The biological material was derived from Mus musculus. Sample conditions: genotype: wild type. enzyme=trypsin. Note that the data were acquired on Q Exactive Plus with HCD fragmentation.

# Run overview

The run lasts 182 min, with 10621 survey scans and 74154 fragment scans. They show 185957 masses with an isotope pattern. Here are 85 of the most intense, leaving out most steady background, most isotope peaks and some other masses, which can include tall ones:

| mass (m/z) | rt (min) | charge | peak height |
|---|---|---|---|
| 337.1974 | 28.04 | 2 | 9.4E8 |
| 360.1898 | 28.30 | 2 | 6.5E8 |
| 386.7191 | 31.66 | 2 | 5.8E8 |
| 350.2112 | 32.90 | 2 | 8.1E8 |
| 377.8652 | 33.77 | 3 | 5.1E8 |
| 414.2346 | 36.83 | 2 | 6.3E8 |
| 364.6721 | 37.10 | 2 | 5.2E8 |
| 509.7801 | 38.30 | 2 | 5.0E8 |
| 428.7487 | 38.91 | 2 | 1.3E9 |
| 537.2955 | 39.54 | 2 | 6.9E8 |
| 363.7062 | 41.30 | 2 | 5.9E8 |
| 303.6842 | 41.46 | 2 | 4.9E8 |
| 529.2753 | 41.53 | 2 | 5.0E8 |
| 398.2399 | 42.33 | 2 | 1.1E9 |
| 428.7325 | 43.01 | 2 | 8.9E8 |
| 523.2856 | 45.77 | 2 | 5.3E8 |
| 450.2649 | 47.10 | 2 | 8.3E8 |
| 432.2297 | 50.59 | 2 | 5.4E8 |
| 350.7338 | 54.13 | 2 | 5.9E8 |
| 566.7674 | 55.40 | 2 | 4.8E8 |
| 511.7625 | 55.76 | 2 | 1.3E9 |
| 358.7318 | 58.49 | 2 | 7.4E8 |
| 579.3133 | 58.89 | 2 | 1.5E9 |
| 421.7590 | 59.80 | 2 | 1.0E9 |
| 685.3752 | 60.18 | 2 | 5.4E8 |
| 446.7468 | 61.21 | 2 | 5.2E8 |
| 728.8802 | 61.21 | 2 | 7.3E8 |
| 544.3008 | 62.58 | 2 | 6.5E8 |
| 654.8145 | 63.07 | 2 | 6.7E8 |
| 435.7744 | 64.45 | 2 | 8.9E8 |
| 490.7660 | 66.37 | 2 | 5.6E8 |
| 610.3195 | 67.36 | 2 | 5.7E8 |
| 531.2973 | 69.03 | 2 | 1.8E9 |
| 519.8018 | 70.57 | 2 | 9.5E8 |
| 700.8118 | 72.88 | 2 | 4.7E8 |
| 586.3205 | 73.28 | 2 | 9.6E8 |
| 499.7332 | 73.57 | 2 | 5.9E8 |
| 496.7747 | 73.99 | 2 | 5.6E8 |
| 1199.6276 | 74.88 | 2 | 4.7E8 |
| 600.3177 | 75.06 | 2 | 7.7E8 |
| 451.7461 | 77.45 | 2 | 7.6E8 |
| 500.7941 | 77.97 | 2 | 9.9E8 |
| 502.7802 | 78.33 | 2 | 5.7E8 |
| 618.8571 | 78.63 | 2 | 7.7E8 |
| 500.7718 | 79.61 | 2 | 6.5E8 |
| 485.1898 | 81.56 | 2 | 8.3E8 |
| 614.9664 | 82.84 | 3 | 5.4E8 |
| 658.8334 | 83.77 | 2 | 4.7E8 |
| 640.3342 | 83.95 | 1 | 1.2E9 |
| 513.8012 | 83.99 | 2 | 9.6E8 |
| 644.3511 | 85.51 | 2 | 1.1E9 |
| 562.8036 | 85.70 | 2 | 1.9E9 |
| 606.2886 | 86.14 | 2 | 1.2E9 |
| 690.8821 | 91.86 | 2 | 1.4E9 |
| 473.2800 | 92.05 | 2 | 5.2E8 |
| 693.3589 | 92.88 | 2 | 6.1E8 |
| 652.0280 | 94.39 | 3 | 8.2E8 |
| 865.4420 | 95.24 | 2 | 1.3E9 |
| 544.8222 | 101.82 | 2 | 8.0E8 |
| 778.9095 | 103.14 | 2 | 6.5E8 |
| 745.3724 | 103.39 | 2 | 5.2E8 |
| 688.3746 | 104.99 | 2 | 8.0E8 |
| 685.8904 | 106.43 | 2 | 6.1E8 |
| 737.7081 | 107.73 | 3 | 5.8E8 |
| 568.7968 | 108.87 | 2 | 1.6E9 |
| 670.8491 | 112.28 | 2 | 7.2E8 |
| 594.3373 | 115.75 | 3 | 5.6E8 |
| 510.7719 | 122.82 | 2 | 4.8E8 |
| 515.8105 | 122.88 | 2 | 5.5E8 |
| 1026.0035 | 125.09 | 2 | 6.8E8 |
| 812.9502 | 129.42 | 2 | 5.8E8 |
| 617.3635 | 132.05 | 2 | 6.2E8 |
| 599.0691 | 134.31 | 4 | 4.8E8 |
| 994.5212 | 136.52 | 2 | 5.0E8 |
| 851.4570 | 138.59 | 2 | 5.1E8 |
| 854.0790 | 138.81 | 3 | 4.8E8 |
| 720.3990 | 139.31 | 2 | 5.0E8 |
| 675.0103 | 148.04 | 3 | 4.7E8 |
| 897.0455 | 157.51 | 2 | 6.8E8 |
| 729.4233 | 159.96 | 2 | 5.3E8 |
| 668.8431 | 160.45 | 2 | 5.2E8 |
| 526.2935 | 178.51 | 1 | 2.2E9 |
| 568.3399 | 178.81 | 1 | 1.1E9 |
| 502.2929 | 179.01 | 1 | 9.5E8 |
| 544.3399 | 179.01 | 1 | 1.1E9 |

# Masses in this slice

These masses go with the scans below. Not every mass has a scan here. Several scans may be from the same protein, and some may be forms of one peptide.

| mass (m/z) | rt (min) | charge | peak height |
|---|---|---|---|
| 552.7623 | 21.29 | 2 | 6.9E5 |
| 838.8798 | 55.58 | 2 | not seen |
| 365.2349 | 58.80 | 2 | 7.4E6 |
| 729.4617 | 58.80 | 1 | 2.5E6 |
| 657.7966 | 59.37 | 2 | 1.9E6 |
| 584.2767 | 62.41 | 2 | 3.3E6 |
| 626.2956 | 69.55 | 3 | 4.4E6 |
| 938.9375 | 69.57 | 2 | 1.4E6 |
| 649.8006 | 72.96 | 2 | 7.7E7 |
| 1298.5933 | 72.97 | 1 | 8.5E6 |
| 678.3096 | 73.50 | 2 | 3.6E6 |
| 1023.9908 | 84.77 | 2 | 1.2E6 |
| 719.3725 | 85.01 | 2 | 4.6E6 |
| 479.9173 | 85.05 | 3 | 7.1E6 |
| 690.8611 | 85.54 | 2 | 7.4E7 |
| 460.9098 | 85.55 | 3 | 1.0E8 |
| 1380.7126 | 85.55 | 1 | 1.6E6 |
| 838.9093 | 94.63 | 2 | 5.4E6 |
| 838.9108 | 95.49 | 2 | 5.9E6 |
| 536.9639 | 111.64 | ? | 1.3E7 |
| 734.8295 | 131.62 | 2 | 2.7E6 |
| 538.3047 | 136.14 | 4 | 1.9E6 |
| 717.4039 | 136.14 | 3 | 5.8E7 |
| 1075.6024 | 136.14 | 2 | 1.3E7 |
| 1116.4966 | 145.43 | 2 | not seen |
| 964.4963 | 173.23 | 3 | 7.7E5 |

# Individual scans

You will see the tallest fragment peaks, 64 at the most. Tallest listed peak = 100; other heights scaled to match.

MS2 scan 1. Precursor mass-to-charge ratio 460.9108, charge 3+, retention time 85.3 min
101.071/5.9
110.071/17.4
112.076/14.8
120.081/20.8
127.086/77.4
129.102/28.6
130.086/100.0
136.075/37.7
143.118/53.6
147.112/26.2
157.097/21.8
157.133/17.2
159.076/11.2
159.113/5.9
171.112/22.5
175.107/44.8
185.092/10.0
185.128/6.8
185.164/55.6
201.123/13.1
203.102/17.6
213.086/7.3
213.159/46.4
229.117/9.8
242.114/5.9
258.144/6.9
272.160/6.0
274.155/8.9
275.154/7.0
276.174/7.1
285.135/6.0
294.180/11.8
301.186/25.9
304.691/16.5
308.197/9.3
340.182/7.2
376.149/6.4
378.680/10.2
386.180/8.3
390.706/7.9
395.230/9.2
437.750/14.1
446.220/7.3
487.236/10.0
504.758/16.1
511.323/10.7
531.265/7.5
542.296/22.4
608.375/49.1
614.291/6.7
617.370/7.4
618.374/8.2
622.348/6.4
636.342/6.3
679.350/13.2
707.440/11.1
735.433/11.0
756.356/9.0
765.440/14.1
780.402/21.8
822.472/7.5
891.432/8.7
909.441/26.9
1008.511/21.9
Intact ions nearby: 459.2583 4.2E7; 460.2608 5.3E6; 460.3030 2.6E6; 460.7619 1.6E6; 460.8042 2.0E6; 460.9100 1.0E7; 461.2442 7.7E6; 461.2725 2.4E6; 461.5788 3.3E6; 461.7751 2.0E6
Peak identities:
ion	m/z
y1+	147.112
y2+	294.180
y3+	395.230
y4+	542.296
y5+	679.350
y5++	340.182
y6+	780.402
y6++	390.706
y7+	909.441
y8+	1008.511
y8++	504.758
b2+	203.102
y1-H2O+	129.102
y1-NH3+	130.086
y7-H2O+	891.432
y7-H2O++	446.220
b2-H2O+	185.092
b3-H2O+	242.114
a2+	175.107
int TGI	272.160
int THF	386.180
immonium H	110.071
immonium F	120.081
Suggested sequence: TTGIVETHFTFK
ID confidence: near certain, 99%
Other candidates: -

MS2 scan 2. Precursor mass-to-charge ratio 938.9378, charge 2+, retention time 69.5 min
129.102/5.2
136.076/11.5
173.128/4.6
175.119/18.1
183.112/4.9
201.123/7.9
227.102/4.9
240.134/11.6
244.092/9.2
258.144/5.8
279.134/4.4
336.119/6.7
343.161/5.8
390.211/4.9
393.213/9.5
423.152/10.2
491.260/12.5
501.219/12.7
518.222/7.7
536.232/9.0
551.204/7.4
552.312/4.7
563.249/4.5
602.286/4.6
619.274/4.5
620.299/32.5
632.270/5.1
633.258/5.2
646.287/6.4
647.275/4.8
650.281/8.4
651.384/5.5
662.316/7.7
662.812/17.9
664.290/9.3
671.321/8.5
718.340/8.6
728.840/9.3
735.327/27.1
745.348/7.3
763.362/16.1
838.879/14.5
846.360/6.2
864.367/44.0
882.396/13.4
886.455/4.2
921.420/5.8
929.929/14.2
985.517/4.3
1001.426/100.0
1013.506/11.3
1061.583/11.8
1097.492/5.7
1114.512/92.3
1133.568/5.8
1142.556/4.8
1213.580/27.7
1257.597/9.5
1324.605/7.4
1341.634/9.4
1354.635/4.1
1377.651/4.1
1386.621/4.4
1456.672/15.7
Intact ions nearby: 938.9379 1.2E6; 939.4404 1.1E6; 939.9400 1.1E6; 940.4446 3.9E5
Peak identities:
ion	m/z
y1+	175.119
y3+	390.211
y4+	491.260
y5+	620.299
y6+	735.327
y7+	864.367
y8+	1001.426
y8++	501.219
y9+	1114.512
y10+	1213.580
y11+	1341.634
y11++	671.321
y12+	1456.672
y12++	728.840
y14++	838.879
y15++	882.396
b2+	201.123
b3+	258.144
b5+	536.232
b6+	664.290
b7+	763.362
b9+	1013.506
b10+	1142.556
b12+	1386.621
y5-H2O+	602.286
y7-H2O+	846.360
y9-NH3+	1097.492
y11-NH3+	1324.605
y11-H2O++	662.316
y11-NH3++	662.812
b2-H2O+	183.112
b3-H2O+	240.134
b5-H2O+	518.222
b6-H2O+	646.287
b6-NH3+	647.275
b7-H2O+	745.348
a2+	173.128
precursor-H2O++	929.929
int DQ	244.092
int GYD	336.119
int DQV	343.161
int SGYD	423.152
immonium Y	136.076
Suggested sequence: LSGYDQVLHEDETTNR
ID confidence: near certain, 99%
Other candidates: -

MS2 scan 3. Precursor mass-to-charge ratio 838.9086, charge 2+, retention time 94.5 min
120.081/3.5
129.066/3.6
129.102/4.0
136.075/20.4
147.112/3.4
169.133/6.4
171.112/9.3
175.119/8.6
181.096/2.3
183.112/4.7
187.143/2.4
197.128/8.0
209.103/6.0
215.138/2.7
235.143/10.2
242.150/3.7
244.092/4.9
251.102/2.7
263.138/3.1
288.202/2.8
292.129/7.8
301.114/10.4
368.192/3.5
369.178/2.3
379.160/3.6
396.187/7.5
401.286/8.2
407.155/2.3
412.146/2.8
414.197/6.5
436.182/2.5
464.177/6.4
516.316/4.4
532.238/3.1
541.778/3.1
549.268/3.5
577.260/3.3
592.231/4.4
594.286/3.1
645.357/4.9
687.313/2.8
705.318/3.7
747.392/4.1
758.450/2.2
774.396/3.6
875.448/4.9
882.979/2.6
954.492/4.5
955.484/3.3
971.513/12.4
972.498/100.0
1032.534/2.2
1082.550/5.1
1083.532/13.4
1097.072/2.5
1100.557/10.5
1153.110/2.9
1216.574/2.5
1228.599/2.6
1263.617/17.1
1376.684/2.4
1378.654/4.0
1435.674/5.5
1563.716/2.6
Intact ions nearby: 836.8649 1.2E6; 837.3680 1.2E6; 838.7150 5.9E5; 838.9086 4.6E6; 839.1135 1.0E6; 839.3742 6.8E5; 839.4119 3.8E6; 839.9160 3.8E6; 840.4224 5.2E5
Peak identities:
ion	m/z
y1+	175.119
y2+	288.202
y3+	401.286
y4+	516.316
y5+	645.357
y6+	774.396
y7+	875.448
y8+	972.498
y9+	1100.557
y10+	1263.617
y11+	1378.654
y12+	1435.674
y14+	1563.716
b2+	171.112
b3+	242.150
b5+	414.197
b6+	577.260
b7+	705.318
y8-H2O+	954.492
y9-H2O+	1082.550
y9-NH3+	1083.532
y9-H2O++	541.778
b5-H2O+	396.187
b7-H2O+	687.313
a6+	549.268
int GA	129.066
int AGD	244.092
int YQ	292.129
int GAGD	301.114
int DYQ	407.155
int GDYQ	464.177
immonium Y	136.075
Suggested sequence: IGAGDYQPTEQ(deam)DILR
ID confidence: near certain, 99%
Other candidates: -

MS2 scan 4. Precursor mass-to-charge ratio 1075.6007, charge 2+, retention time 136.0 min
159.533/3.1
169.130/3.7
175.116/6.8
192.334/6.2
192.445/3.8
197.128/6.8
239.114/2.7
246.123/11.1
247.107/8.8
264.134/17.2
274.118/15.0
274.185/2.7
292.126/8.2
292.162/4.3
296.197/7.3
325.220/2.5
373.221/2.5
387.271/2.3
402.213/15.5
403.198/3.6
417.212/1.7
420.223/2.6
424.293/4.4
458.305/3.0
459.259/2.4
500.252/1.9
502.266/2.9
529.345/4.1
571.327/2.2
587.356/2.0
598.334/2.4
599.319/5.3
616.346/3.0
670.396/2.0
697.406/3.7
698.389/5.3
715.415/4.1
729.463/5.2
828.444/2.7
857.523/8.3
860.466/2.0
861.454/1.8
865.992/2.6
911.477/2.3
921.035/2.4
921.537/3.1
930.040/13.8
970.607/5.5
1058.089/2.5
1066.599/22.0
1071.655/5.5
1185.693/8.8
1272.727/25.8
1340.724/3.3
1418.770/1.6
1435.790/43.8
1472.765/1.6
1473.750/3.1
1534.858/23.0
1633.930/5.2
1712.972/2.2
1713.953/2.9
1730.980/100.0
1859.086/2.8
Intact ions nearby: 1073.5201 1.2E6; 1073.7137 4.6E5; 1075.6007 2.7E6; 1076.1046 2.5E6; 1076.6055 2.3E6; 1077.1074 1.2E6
Peak identities:
ion	m/z
y1+	175.116
y2+	274.185
y3+	387.271
y4+	458.305
y5+	529.345
y7+	729.463
y8+	857.523
y9+	970.607
y10+	1071.655
y11+	1185.693
y12+	1272.727
y13+	1435.790
y14+	1534.858
y15+	1633.930
y16+	1730.980
y16++	865.992
y17+	1859.086
y17++	930.040
b2+	292.126
b3+	420.223
b5+	616.346
b6+	715.415
y13-NH3+	1418.770
y16-H2O+	1712.972
y16-NH3+	1713.953
y17-H2O++	921.035
y17-NH3++	921.537
b2-H2O+	274.118
b3-H2O+	402.213
b3-NH3+	403.198
b4-NH3+	500.252
b5-H2O+	598.334
b5-NH3+	599.319
b6-H2O+	697.406
b6-NH3+	698.389
b7-H2O+	860.466
b7-NH3+	861.454
a2+	264.134
precursor-H2O++	1066.599
int PV	197.128
int PVV	296.197
int KPVV	424.293
int PVVY	459.259
Suggested sequence: QYKPVVYSNTIQSLAAIVR
ID confidence: near certain, 99%
Other candidates: -

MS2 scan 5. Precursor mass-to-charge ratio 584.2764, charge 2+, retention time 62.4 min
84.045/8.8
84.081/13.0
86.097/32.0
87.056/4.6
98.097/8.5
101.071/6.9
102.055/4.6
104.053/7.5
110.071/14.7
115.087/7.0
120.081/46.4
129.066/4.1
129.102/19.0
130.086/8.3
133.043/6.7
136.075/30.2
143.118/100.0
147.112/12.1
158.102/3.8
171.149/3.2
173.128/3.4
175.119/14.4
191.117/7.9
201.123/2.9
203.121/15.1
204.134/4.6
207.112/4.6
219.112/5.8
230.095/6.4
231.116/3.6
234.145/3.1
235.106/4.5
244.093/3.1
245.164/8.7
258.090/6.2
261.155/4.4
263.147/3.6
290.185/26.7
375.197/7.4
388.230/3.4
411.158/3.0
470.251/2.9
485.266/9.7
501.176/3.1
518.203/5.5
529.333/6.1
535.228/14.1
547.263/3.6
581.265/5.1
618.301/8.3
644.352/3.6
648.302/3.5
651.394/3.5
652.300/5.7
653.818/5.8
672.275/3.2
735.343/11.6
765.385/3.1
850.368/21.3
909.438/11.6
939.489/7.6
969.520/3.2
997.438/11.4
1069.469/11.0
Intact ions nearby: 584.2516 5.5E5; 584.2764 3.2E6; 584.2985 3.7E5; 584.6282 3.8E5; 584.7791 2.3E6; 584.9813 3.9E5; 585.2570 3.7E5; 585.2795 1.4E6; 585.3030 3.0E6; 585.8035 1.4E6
Peak identities:
ion	m/z
y1+	147.112
y2+	261.155
y3+	375.197
y4+	535.228
y6+	735.343
y7+	850.368
y8+	997.438
y1-H2O+	129.102
y1-NH3+	130.086
y4-NH3+	518.203
a1+	143.118
a2+	290.185
int SI-CO	173.128
int SI	201.123
immonium K-NH3	84.081
immonium L/I	86.097
immonium N	87.056
immonium F	120.081
immonium C(cam)	133.043
Suggested sequence: (cam)-LFDSIC(cam)NNK
ID confidence: very likely, 90%
Other candidates: -

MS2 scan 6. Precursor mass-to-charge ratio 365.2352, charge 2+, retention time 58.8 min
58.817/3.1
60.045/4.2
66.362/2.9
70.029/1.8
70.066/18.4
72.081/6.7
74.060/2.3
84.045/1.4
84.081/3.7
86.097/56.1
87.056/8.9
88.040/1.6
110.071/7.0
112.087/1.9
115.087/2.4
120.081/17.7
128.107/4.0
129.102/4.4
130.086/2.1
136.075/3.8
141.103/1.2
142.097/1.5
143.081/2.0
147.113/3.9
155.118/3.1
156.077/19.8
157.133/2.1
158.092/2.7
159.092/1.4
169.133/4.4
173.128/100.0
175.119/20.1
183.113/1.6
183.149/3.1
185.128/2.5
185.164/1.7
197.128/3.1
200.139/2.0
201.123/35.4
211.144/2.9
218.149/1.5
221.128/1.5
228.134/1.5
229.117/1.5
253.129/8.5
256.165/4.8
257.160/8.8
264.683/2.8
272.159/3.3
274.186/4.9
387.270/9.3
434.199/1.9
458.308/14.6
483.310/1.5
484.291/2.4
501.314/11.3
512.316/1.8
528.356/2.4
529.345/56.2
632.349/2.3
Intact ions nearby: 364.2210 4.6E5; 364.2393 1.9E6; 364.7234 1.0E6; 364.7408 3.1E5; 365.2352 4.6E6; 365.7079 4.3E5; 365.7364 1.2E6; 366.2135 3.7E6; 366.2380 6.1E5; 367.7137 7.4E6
Against scan 4, this peptide measures about 1420.73 Da lighter. Shared peaks include that scan's y1+, y2+, y3+, y4+ and y5+.
Peak identities:
ion	m/z
y1+	175.119
y2+	274.186
y3+	387.270
y4+	458.308
y5+	529.345
b2+	201.123
b3+	272.159
y1-NH3+	158.092
y2-NH3+	257.160
y5-NH3+	512.316
b2-H2O+	183.113
a1+	60.045
a2+	173.128
int AA-CO	115.087
int AA	143.081
int LA-CO	157.133
int LA	185.128
int LAA	256.165
immonium V	72.081
immonium L/I	86.097
immonium R-NH3	112.087
Suggested sequence: SLAAIVR
ID confidence: near certain, 98%
Other candidates: -

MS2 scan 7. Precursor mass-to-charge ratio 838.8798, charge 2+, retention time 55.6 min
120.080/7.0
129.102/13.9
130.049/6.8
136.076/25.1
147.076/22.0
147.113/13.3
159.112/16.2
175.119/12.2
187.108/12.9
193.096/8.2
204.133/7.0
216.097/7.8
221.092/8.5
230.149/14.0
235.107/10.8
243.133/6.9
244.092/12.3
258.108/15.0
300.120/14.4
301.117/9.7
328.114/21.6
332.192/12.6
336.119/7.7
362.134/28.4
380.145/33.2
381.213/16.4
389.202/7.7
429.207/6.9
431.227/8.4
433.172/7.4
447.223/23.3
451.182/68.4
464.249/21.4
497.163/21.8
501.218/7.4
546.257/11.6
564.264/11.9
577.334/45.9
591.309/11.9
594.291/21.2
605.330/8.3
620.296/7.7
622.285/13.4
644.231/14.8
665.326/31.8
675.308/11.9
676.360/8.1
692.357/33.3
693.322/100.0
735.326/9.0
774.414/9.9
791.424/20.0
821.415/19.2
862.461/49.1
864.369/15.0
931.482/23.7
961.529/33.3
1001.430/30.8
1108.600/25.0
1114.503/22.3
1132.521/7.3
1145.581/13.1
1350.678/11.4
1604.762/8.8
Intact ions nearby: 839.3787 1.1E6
Relative to scan 2, the neutral mass is about 200.12 Da lighter. The peaks in common include that scan's y1+, y5+, y6+, y7+, y8+, y8++ and y9+. Shifted by that mass: that scan's b5+ to 336.119 (b3+ here).
Peak identities:
ion	m/z
y1+	175.119
y5+	620.296
y6+	735.326
y7+	864.369
y8+	1001.430
y8++	501.218
y9+	1114.503
b2+	221.092
b3+	336.119
a2+	193.096
immonium Y	136.076
Suggested sequence: GYDQVLHEDETTNR
ID confidence: very likely, 90%
Other candidates: -

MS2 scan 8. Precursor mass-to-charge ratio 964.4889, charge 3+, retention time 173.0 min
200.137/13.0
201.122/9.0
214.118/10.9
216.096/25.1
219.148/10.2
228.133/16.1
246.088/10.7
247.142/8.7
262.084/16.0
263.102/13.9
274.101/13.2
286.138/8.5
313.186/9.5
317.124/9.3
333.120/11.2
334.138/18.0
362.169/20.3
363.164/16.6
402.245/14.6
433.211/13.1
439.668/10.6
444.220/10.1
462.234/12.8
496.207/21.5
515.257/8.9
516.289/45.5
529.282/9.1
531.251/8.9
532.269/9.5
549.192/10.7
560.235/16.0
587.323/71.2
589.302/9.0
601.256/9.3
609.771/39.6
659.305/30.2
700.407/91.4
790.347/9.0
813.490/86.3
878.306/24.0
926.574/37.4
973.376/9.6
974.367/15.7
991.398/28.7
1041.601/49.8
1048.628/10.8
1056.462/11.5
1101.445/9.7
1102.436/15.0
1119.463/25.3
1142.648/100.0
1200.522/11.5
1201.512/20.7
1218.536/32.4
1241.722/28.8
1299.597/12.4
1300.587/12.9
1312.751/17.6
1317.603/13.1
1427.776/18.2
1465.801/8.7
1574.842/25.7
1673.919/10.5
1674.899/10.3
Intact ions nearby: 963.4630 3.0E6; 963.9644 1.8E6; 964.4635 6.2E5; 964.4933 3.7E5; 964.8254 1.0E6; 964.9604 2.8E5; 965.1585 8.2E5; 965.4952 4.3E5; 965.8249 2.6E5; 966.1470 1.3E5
Peak identities:
ion	m/z
y3+	402.245
y4+	516.289
y5+	587.323
y6+	700.407
y7+	813.490
y8+	926.574
y9+	1041.601
y10+	1142.648
y11+	1241.722
y12+	1312.751
y13+	1427.776
y14+	1574.842
y15+	1673.919
b2+	262.084
b3+	333.120
b5+	549.192
b10+	1119.463
b11+	1218.536
b12+	1317.603
b10-NH3+	1102.436
b11-H2O+	1200.522
b11-NH3+	1201.512
b12-H2O+	1299.597
b12-NH3+	1300.587
int NI-CO	200.137
int VT	201.122
int TN	216.096
int VF-CO	219.148
int NI	228.133
int VF	247.142
int FD	263.102
int DAV	286.138
int FDA	334.138
int VFD	362.169
Suggested sequence: TC(cam)ATDTNNIQVVFDAVTDIIIANNLR
ID confidence: near certain, 99%
Other candidates: -

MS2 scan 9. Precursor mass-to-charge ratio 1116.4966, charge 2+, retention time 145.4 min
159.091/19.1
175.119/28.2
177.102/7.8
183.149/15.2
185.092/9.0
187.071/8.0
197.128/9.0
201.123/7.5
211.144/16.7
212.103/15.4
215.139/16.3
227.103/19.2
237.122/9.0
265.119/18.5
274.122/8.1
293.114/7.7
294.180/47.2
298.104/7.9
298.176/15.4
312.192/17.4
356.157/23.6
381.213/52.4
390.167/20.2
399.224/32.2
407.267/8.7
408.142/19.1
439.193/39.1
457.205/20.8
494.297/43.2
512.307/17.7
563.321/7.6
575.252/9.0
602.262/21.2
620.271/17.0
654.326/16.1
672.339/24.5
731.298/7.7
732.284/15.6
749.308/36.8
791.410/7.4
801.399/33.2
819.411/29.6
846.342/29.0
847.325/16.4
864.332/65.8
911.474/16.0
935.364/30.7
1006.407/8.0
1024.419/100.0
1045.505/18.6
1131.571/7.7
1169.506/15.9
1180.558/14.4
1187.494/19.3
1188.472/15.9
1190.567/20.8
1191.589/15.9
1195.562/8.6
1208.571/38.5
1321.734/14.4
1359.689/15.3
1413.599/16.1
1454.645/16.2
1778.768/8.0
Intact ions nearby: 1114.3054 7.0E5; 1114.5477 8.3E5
Peak identities:
ion	m/z
y10+	1024.419
y11+	1187.494
y13+	1413.599
b2+	185.092
b3+	298.176
b4+	399.224
b5+	512.307
b6+	672.339
b7+	819.411
b9+	1045.505
b10+	1208.571
y10-H2O+	1006.407
b4-H2O+	381.213
b5-H2O+	494.297
b6-H2O+	654.326
b7-H2O+	801.399
b10-H2O+	1190.567
a7+	791.410
int PLT-H2O	294.180
int PLT	312.192
int PGSN	356.157
int PEY	390.167
int YED	408.142
int PGSNT	457.205
int PGSNTY	620.271
Suggested sequence: SPLTIC(cam)FPEYPGSNTYEDAA
ID confidence: very likely, 90%
Other candidates: -

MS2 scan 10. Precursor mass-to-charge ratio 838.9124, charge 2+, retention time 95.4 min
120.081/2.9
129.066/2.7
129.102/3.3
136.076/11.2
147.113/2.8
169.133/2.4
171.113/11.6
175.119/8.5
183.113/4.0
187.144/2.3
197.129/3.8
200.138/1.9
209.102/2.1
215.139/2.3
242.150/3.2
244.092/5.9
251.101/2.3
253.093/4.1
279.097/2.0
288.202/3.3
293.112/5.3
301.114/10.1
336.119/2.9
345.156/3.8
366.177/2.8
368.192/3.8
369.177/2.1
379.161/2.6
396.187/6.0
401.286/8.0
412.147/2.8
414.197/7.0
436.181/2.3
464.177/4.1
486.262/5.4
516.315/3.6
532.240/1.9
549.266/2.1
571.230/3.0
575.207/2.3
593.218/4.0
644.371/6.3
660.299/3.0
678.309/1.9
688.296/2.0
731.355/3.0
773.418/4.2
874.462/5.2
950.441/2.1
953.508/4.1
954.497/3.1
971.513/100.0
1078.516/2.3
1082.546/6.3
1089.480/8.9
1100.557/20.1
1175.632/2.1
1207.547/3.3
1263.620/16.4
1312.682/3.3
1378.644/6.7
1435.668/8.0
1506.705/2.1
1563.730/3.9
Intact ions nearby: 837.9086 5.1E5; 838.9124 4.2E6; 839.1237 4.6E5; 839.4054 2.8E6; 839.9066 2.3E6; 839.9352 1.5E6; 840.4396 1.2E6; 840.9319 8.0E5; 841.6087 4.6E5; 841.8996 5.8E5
Same precursor as scan 3. A modification may sit on another residue here, which would move the fragments between the two sites. Shared peaks include that scan's y2+, y3+, y4+, y9+, y10+, y11+, y12+ and y14+.
Peak identities:
ion	m/z
y1+	175.119
y2+	288.202
y3+	401.286
y4+	516.315
y5+	644.371
y6+	773.418
y7+	874.462
y8+	971.513
y8++	486.262
y9+	1100.557
y10+	1263.620
y11+	1378.644
y12+	1435.668
y13+	1506.705
y14+	1563.730
b2+	171.113
b3+	242.150
b5+	414.197
y8-H2O+	953.508
y8-NH3+	954.497
y9-H2O+	1082.546
b5-H2O+	396.187
b7-H2O+	688.296
int GA	129.066
int QD	244.092
int DY-CO	251.101
int DY	279.097
int YQ(deam)	293.112
int GAGD	301.114
int GDY	336.119
immonium Y	136.076
Suggested sequence: IGAGDYQ(deam)PTEQDILR
ID confidence: near certain, 99%
Other candidates: -

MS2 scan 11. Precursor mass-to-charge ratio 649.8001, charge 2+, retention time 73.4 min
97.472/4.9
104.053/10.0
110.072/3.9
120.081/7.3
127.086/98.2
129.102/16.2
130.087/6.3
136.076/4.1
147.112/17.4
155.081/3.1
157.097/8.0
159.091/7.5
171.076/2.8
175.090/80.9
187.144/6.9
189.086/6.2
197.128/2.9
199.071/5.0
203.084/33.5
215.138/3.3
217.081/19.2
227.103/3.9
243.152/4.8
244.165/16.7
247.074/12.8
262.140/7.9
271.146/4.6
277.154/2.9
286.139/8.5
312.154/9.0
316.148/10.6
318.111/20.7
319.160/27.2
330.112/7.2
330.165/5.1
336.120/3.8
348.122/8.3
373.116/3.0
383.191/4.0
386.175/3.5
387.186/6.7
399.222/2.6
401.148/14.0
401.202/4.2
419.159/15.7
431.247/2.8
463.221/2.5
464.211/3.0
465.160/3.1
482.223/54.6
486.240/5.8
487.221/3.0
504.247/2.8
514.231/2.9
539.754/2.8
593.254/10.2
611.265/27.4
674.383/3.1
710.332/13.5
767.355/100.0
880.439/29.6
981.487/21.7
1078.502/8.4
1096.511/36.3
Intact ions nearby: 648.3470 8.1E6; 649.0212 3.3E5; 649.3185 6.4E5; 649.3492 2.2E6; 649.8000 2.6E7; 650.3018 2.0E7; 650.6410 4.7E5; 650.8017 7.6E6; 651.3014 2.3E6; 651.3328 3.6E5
Peak identities:
ion	m/z
y1+	147.112
y2+	262.140
y3+	319.160
y4+	482.223
y5+	611.265
y6+	710.332
y7+	767.355
y8+	880.439
y9+	981.487
y10+	1096.511
b2+	203.084
b3+	318.111
b4+	419.159
y1-H2O+	129.102
y1-NH3+	130.087
y4-H2O+	464.211
y5-H2O+	593.254
y10-H2O+	1078.502
y10-H2O++	539.754
b4-H2O+	401.148
b5-H2O+	514.231
a2+	175.090
int GV	157.097
int TL-CO	187.144
int DT-CO	189.086
int TL-H2O	197.128
int DT-H2O	199.071
int TL	215.138
int DT	217.081
int MD	247.074
int GVE	286.139
int DTL-H2O	312.154
int MDT-H2O	330.112
int DTL	330.165
int YGD	336.120
int MDT	348.122
int DTLG	387.186
int LGVE	399.222
int EYGD	465.160
immonium M	104.053
immonium Y	136.076
Suggested sequence: AMDTLGVEYGDK
ID confidence: near certain, 99%
Other candidates: -

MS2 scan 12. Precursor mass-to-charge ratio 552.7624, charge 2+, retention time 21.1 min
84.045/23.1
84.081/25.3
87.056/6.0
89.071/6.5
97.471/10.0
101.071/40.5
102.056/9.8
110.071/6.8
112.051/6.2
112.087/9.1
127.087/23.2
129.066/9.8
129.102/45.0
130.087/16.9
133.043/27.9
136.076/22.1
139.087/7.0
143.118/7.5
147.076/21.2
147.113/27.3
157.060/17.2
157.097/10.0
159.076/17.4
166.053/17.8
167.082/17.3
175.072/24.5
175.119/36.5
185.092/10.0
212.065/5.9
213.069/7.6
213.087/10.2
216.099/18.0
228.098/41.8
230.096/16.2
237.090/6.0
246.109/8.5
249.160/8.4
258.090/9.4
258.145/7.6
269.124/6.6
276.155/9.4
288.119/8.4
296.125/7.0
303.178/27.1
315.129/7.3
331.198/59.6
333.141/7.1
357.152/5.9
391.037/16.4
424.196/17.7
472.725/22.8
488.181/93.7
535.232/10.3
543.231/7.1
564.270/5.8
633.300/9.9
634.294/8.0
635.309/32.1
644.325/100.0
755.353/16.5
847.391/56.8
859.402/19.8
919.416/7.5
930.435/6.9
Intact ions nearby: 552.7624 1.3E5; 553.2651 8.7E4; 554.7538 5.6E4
Peak identities:
ion	m/z
y1+	147.113
y3+	331.198
y6+	644.325
b2+	175.072
b3+	246.109
b4+	333.141
y1-H2O+	129.102
y1-NH3+	130.087
y7-NH3+	755.353
b2-H2O+	157.060
b3-H2O+	228.098
b4-H2O+	315.129
a2+	147.076
immonium E-H2O	84.045
immonium K-NH3	84.081
immonium Q	101.071
immonium E	102.056
Suggested sequence: SSASQPSEPSK
ID confidence: near certain, 99%
Other candidates: -

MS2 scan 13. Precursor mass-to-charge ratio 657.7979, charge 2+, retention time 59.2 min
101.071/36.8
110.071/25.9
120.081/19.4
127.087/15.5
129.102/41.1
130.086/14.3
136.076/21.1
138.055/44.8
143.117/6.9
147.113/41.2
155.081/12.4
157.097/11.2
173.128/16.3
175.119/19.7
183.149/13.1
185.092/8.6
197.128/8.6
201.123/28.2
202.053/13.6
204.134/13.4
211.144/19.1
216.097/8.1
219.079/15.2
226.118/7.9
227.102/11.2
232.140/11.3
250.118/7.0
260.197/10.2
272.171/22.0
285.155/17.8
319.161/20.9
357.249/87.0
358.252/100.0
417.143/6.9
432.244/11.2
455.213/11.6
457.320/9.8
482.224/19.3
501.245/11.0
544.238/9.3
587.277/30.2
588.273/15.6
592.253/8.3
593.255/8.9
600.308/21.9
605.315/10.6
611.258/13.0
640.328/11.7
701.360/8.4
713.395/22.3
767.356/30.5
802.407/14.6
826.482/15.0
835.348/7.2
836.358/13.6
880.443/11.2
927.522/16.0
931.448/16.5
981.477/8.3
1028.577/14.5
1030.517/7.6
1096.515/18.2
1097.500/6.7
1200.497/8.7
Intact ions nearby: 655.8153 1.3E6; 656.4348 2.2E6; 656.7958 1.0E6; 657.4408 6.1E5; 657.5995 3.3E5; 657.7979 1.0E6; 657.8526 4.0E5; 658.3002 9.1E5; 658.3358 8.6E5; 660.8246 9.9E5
Relative to scan 11, the neutral mass is about 16.00 Da heavier. Recurring here: scan 11's y1+, y3+, y4+, y7+, y8+ and y10+. Moved by the same mass: scan 11's b2+ to 219.079.
Peak identities:
ion	m/z
y1+	147.113
y3+	319.161
y4+	482.224
y7+	767.356
y8+	880.443
y10+	1096.515
b2+	219.079
y1-H2O+	129.102
y1-NH3+	130.086
y5-H2O+	593.255
b2-CH4SO+	155.081
b4-H2O+	417.143
b7-CH4SO+	640.328
immonium Y	136.076
Suggested sequence: AM(ox)DTLGVEYGDK
ID confidence: near certain, 99%
Other candidates: -
Probable second peptide in the scan: GVQVETISPGDGR (2+, m/z 657.84): b2+ 157.097, y1+ 175.119, y2+ 232.140, b3+ 285.155, y6+ 588.273, y7+ 701.360, y8+ 802.407, y9+ 931.448, y10+ 1030.517

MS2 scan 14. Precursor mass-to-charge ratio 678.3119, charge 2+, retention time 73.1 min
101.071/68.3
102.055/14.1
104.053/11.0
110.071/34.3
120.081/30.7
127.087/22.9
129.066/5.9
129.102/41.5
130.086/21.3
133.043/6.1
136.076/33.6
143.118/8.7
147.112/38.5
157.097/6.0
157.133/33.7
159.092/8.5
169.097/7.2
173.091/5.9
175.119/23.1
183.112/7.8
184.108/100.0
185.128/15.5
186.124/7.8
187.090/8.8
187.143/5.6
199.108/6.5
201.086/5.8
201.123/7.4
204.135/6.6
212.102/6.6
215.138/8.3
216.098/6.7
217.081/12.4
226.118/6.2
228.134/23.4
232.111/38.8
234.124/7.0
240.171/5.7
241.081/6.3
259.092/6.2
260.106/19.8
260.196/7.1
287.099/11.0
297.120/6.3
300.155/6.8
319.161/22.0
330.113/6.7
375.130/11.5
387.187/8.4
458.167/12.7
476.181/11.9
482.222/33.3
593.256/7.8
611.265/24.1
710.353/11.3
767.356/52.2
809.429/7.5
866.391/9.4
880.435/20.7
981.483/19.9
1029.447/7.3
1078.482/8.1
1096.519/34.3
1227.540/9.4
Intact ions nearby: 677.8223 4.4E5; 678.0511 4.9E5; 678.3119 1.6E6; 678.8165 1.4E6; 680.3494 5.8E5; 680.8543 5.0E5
Compared with scan 11, the neutral mass is about 57.02 Da heavier. The peaks in common include scan 11's y1+, y3+, y4+, y5+, y7+, y8+, y9+ and y10+. Shifted by that mass: scan 11's b2+ to 260.106, b3+ to 375.130, b4+ to 476.181.
Peak identities:
ion	m/z
y1+	147.112
y3+	319.161
y4+	482.222
y5+	611.265
y7+	767.356
y8+	880.435
y9+	981.483
y10+	1096.519
y11+	1227.540
b1+	129.066
b2+	260.106
b3+	375.130
b4+	476.181
y1-H2O+	129.102
y1-NH3+	130.086
y5-H2O+	593.256
b4-H2O+	458.167
a1+	101.071
a2+	232.111
int GV	157.097
int TL-CO	187.143
int TL	215.138
int DT	217.081
int DTLG	387.187
immonium E	102.055
immonium M	104.053
immonium Y	136.076
Suggested sequence: (cam)-AMDTLGVEYGDK
ID confidence: very likely, 85%
Other candidates: -

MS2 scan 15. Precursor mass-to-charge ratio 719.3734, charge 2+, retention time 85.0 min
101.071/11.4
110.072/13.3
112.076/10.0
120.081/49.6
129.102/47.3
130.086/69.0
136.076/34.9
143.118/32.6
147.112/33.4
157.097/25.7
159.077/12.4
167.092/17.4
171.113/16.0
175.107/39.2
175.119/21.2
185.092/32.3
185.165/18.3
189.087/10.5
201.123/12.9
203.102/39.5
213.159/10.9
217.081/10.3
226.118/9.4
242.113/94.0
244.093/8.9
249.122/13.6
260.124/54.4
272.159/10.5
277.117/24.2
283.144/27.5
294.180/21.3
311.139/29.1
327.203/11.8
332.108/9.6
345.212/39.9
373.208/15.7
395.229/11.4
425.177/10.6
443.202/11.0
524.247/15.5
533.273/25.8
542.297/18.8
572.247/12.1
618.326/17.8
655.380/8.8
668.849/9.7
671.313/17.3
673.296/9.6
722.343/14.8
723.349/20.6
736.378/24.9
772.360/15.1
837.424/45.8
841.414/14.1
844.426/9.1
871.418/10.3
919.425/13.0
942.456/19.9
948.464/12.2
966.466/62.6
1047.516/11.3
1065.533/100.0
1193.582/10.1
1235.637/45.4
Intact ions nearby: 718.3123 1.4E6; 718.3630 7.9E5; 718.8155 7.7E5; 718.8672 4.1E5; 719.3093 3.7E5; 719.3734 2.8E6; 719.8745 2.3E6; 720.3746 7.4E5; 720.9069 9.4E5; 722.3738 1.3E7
Against scan 1, this peptide measures about 57.02 Da heavier. The peaks in common include that scan's b2+, y1+, y2+, y3+ and y4+. Shifted by that mass, divided by the ion's charge: scan 1's y5+ to 736.378, y6+ to 837.424, y7+ to 966.466, y8+ to 1065.533, y8++ to 533.273.
Peak identities:
ion	m/z
y1+	147.112
y2+	294.180
y3+	395.229
y4+	542.297
y5+	736.378
y6+	837.424
y7+	966.466
y8+	1065.533
y8++	533.273
y10+	1235.637
y10++	618.326
y11++	668.849
b2+	203.102
b3+	260.124
b4+	373.208
y1-H2O+	129.102
y1-NH3+	130.086
y7-H2O+	948.464
y8-H2O+	1047.516
b2-H2O+	185.092
b3-H2O+	242.113
a2+	175.107
a4+	345.212
int GI-CO	143.118
int TG	159.077
int GI	171.113
int IV-CO	185.165
int IV	213.159
int FT	249.122
int TGI	272.159
int ETH(cam)	425.177
int TH(cam)F	443.202
int VETH(cam)	524.247
int ETH(cam)F	572.247
immonium H	110.072
immonium F	120.081
Suggested sequence: TTGIVETH(cam)FTFK
ID confidence: very likely, 90%
Other candidates: -

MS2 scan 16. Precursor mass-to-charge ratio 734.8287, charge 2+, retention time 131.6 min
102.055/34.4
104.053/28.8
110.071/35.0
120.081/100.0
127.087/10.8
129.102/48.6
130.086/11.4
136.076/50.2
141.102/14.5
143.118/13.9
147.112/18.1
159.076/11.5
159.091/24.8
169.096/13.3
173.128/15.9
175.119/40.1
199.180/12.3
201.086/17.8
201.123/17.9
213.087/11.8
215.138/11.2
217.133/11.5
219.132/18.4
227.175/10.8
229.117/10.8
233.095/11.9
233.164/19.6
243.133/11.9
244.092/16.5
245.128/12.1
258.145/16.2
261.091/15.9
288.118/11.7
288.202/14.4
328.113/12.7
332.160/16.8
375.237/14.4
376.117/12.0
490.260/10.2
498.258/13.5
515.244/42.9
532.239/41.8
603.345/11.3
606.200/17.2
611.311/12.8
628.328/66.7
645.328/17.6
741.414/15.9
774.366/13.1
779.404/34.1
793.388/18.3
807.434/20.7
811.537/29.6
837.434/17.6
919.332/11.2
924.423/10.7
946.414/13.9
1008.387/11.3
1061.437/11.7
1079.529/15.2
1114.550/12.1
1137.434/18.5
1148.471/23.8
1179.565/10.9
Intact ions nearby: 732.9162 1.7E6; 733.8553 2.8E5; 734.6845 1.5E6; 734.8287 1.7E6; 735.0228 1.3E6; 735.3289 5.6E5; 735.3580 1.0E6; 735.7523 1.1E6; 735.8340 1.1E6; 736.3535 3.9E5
Peak identities:
ion	m/z
y2+	219.132
b2+	261.091
b3+	376.117
b5+	606.200
b9+	1008.387
b10+	1137.434
y2-H2O+	201.123
b8-H2O+	919.332
a2+	233.095
int SAE	288.118
int PFS	332.160
int PFSAE	532.239
immonium E	102.055
immonium M	104.053
immonium F	120.081
Suggested sequence: MEDTEPFSAELLS
ID confidence: likely, 80%
Other candidates: -

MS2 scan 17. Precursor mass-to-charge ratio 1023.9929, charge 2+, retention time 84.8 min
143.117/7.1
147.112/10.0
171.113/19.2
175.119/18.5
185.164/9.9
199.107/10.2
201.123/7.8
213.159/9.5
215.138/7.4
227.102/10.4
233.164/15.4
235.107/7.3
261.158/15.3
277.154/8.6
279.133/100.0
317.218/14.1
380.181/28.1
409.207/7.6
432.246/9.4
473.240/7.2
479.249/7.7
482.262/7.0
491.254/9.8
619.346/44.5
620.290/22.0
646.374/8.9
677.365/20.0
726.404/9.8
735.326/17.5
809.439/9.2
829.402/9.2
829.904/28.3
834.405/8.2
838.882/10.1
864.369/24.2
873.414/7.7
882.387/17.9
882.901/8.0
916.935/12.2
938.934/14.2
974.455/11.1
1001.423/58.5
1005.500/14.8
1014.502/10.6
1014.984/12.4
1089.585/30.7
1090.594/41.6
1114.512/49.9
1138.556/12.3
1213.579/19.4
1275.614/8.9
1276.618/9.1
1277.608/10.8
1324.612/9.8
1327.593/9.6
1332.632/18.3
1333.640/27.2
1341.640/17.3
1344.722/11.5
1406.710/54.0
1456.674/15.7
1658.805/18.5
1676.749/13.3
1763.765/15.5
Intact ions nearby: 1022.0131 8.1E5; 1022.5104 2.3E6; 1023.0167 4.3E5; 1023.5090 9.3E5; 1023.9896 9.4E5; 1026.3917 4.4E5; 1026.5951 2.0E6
Against scan 2, the neutral mass is about 170.11 Da heavier. Shared peaks include that scan's y7+, y8+, y9+, y10+, y11+, y12+, y14++ and y15++. Moved by the same mass: that scan's b6+ to 834.405 (b8+ here).
Peak identities:
ion	m/z
y1+	175.119
y4+	491.254
y6+	735.326
y7+	864.369
y8+	1001.423
y9+	1114.512
y10+	1213.579
y11+	1341.640
y12+	1456.674
y14+	1676.749
y14++	838.882
y15+	1763.765
y15++	882.387
y16++	938.934
y17++	974.455
b2+	171.113
b8+	834.405
y4-H2O+	473.240
y11-NH3+	1324.612
a2+	143.117
precursor-H2O++	1014.984
Suggested sequence: VALSGYDQVLHEDETTNR
ID confidence: near certain, 99%
Other candidates: -

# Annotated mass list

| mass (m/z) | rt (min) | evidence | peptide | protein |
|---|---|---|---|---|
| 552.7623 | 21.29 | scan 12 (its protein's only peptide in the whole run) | SSASQPSEPSK | Ddhd1 (rests on one peptide) |
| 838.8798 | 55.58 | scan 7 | GYDQVLHEDETTNR | Gnao1 |
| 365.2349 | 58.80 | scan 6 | SLAAIVR | Gnao1 |
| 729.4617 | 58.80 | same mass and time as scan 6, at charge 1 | SLAAIVR | Gnao1 |
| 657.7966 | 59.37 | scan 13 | AM(ox)DTLGVEYGDK | Gnao1 |
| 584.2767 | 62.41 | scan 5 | (cam)-LFDSIC(cam)NNK | Gnao1 (or a close relative) |
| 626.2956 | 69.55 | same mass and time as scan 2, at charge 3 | LSGYDQVLHEDETTNR | Gnao1 |
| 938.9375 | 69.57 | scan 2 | LSGYDQVLHEDETTNR | Gnao1 |
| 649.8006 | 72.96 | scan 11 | AMDTLGVEYGDK | Gnao1 |
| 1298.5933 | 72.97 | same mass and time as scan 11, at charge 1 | AMDTLGVEYGDK | Gnao1 |
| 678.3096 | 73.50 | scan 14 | (cam)-AMDTLGVEYGDK | Gnao1 |
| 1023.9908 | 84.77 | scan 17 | VALSGYDQVLHEDETTNR | Gnao1 |
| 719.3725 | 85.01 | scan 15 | TTGIVETH(cam)FTFK | Gnao1 (or a close relative) |
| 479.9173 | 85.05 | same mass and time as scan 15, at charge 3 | TTGIVETH(cam)FTFK | Gnao1 (or a close relative) |
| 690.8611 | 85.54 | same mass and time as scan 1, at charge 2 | TTGIVETHFTFK | Gnao1 (or a close relative) |
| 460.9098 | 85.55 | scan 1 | TTGIVETHFTFK | Gnao1 (or a close relative) |
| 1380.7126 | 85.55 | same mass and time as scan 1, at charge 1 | TTGIVETHFTFK | Gnao1 (or a close relative) |
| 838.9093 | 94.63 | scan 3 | IGAGDYQPTEQ(deam)DILR | Gnao1 |
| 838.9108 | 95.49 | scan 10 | IGAGDYQ(deam)PTEQDILR | Gnao1 |
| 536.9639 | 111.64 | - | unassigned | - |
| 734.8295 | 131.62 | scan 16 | MEDTEPFSAELLS (uncertain) | Gnao1, if the peptide is right |
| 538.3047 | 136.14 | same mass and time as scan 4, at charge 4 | QYKPVVYSNTIQSLAAIVR | Gnao1 |
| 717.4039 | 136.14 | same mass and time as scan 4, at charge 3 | QYKPVVYSNTIQSLAAIVR | Gnao1 |
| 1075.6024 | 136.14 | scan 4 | QYKPVVYSNTIQSLAAIVR | Gnao1 |
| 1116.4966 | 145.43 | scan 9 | SPLTIC(cam)FPEYPGSNTYEDAA | Gnao1 |
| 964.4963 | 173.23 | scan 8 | TC(cam)ATDTNNIQVVFDAVTDIIIANNLR | Gnao1 |

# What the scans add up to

- Scans 1, 2, 3, 4, 5, 6, 7, 8, 9, 10, 11, 13, 14, 15 and 17: 11 peptides of Guanine nucleotide-binding protein G(o) subunit alpha (Gnao1, P18872). These scans cover residues 68-98, 163-177, 182-193, 226-243, 250-258, 282-301 and 324-349 of its 354 residues. 2 of the peptides could also come from a close relative. Scan 16 may belong here too.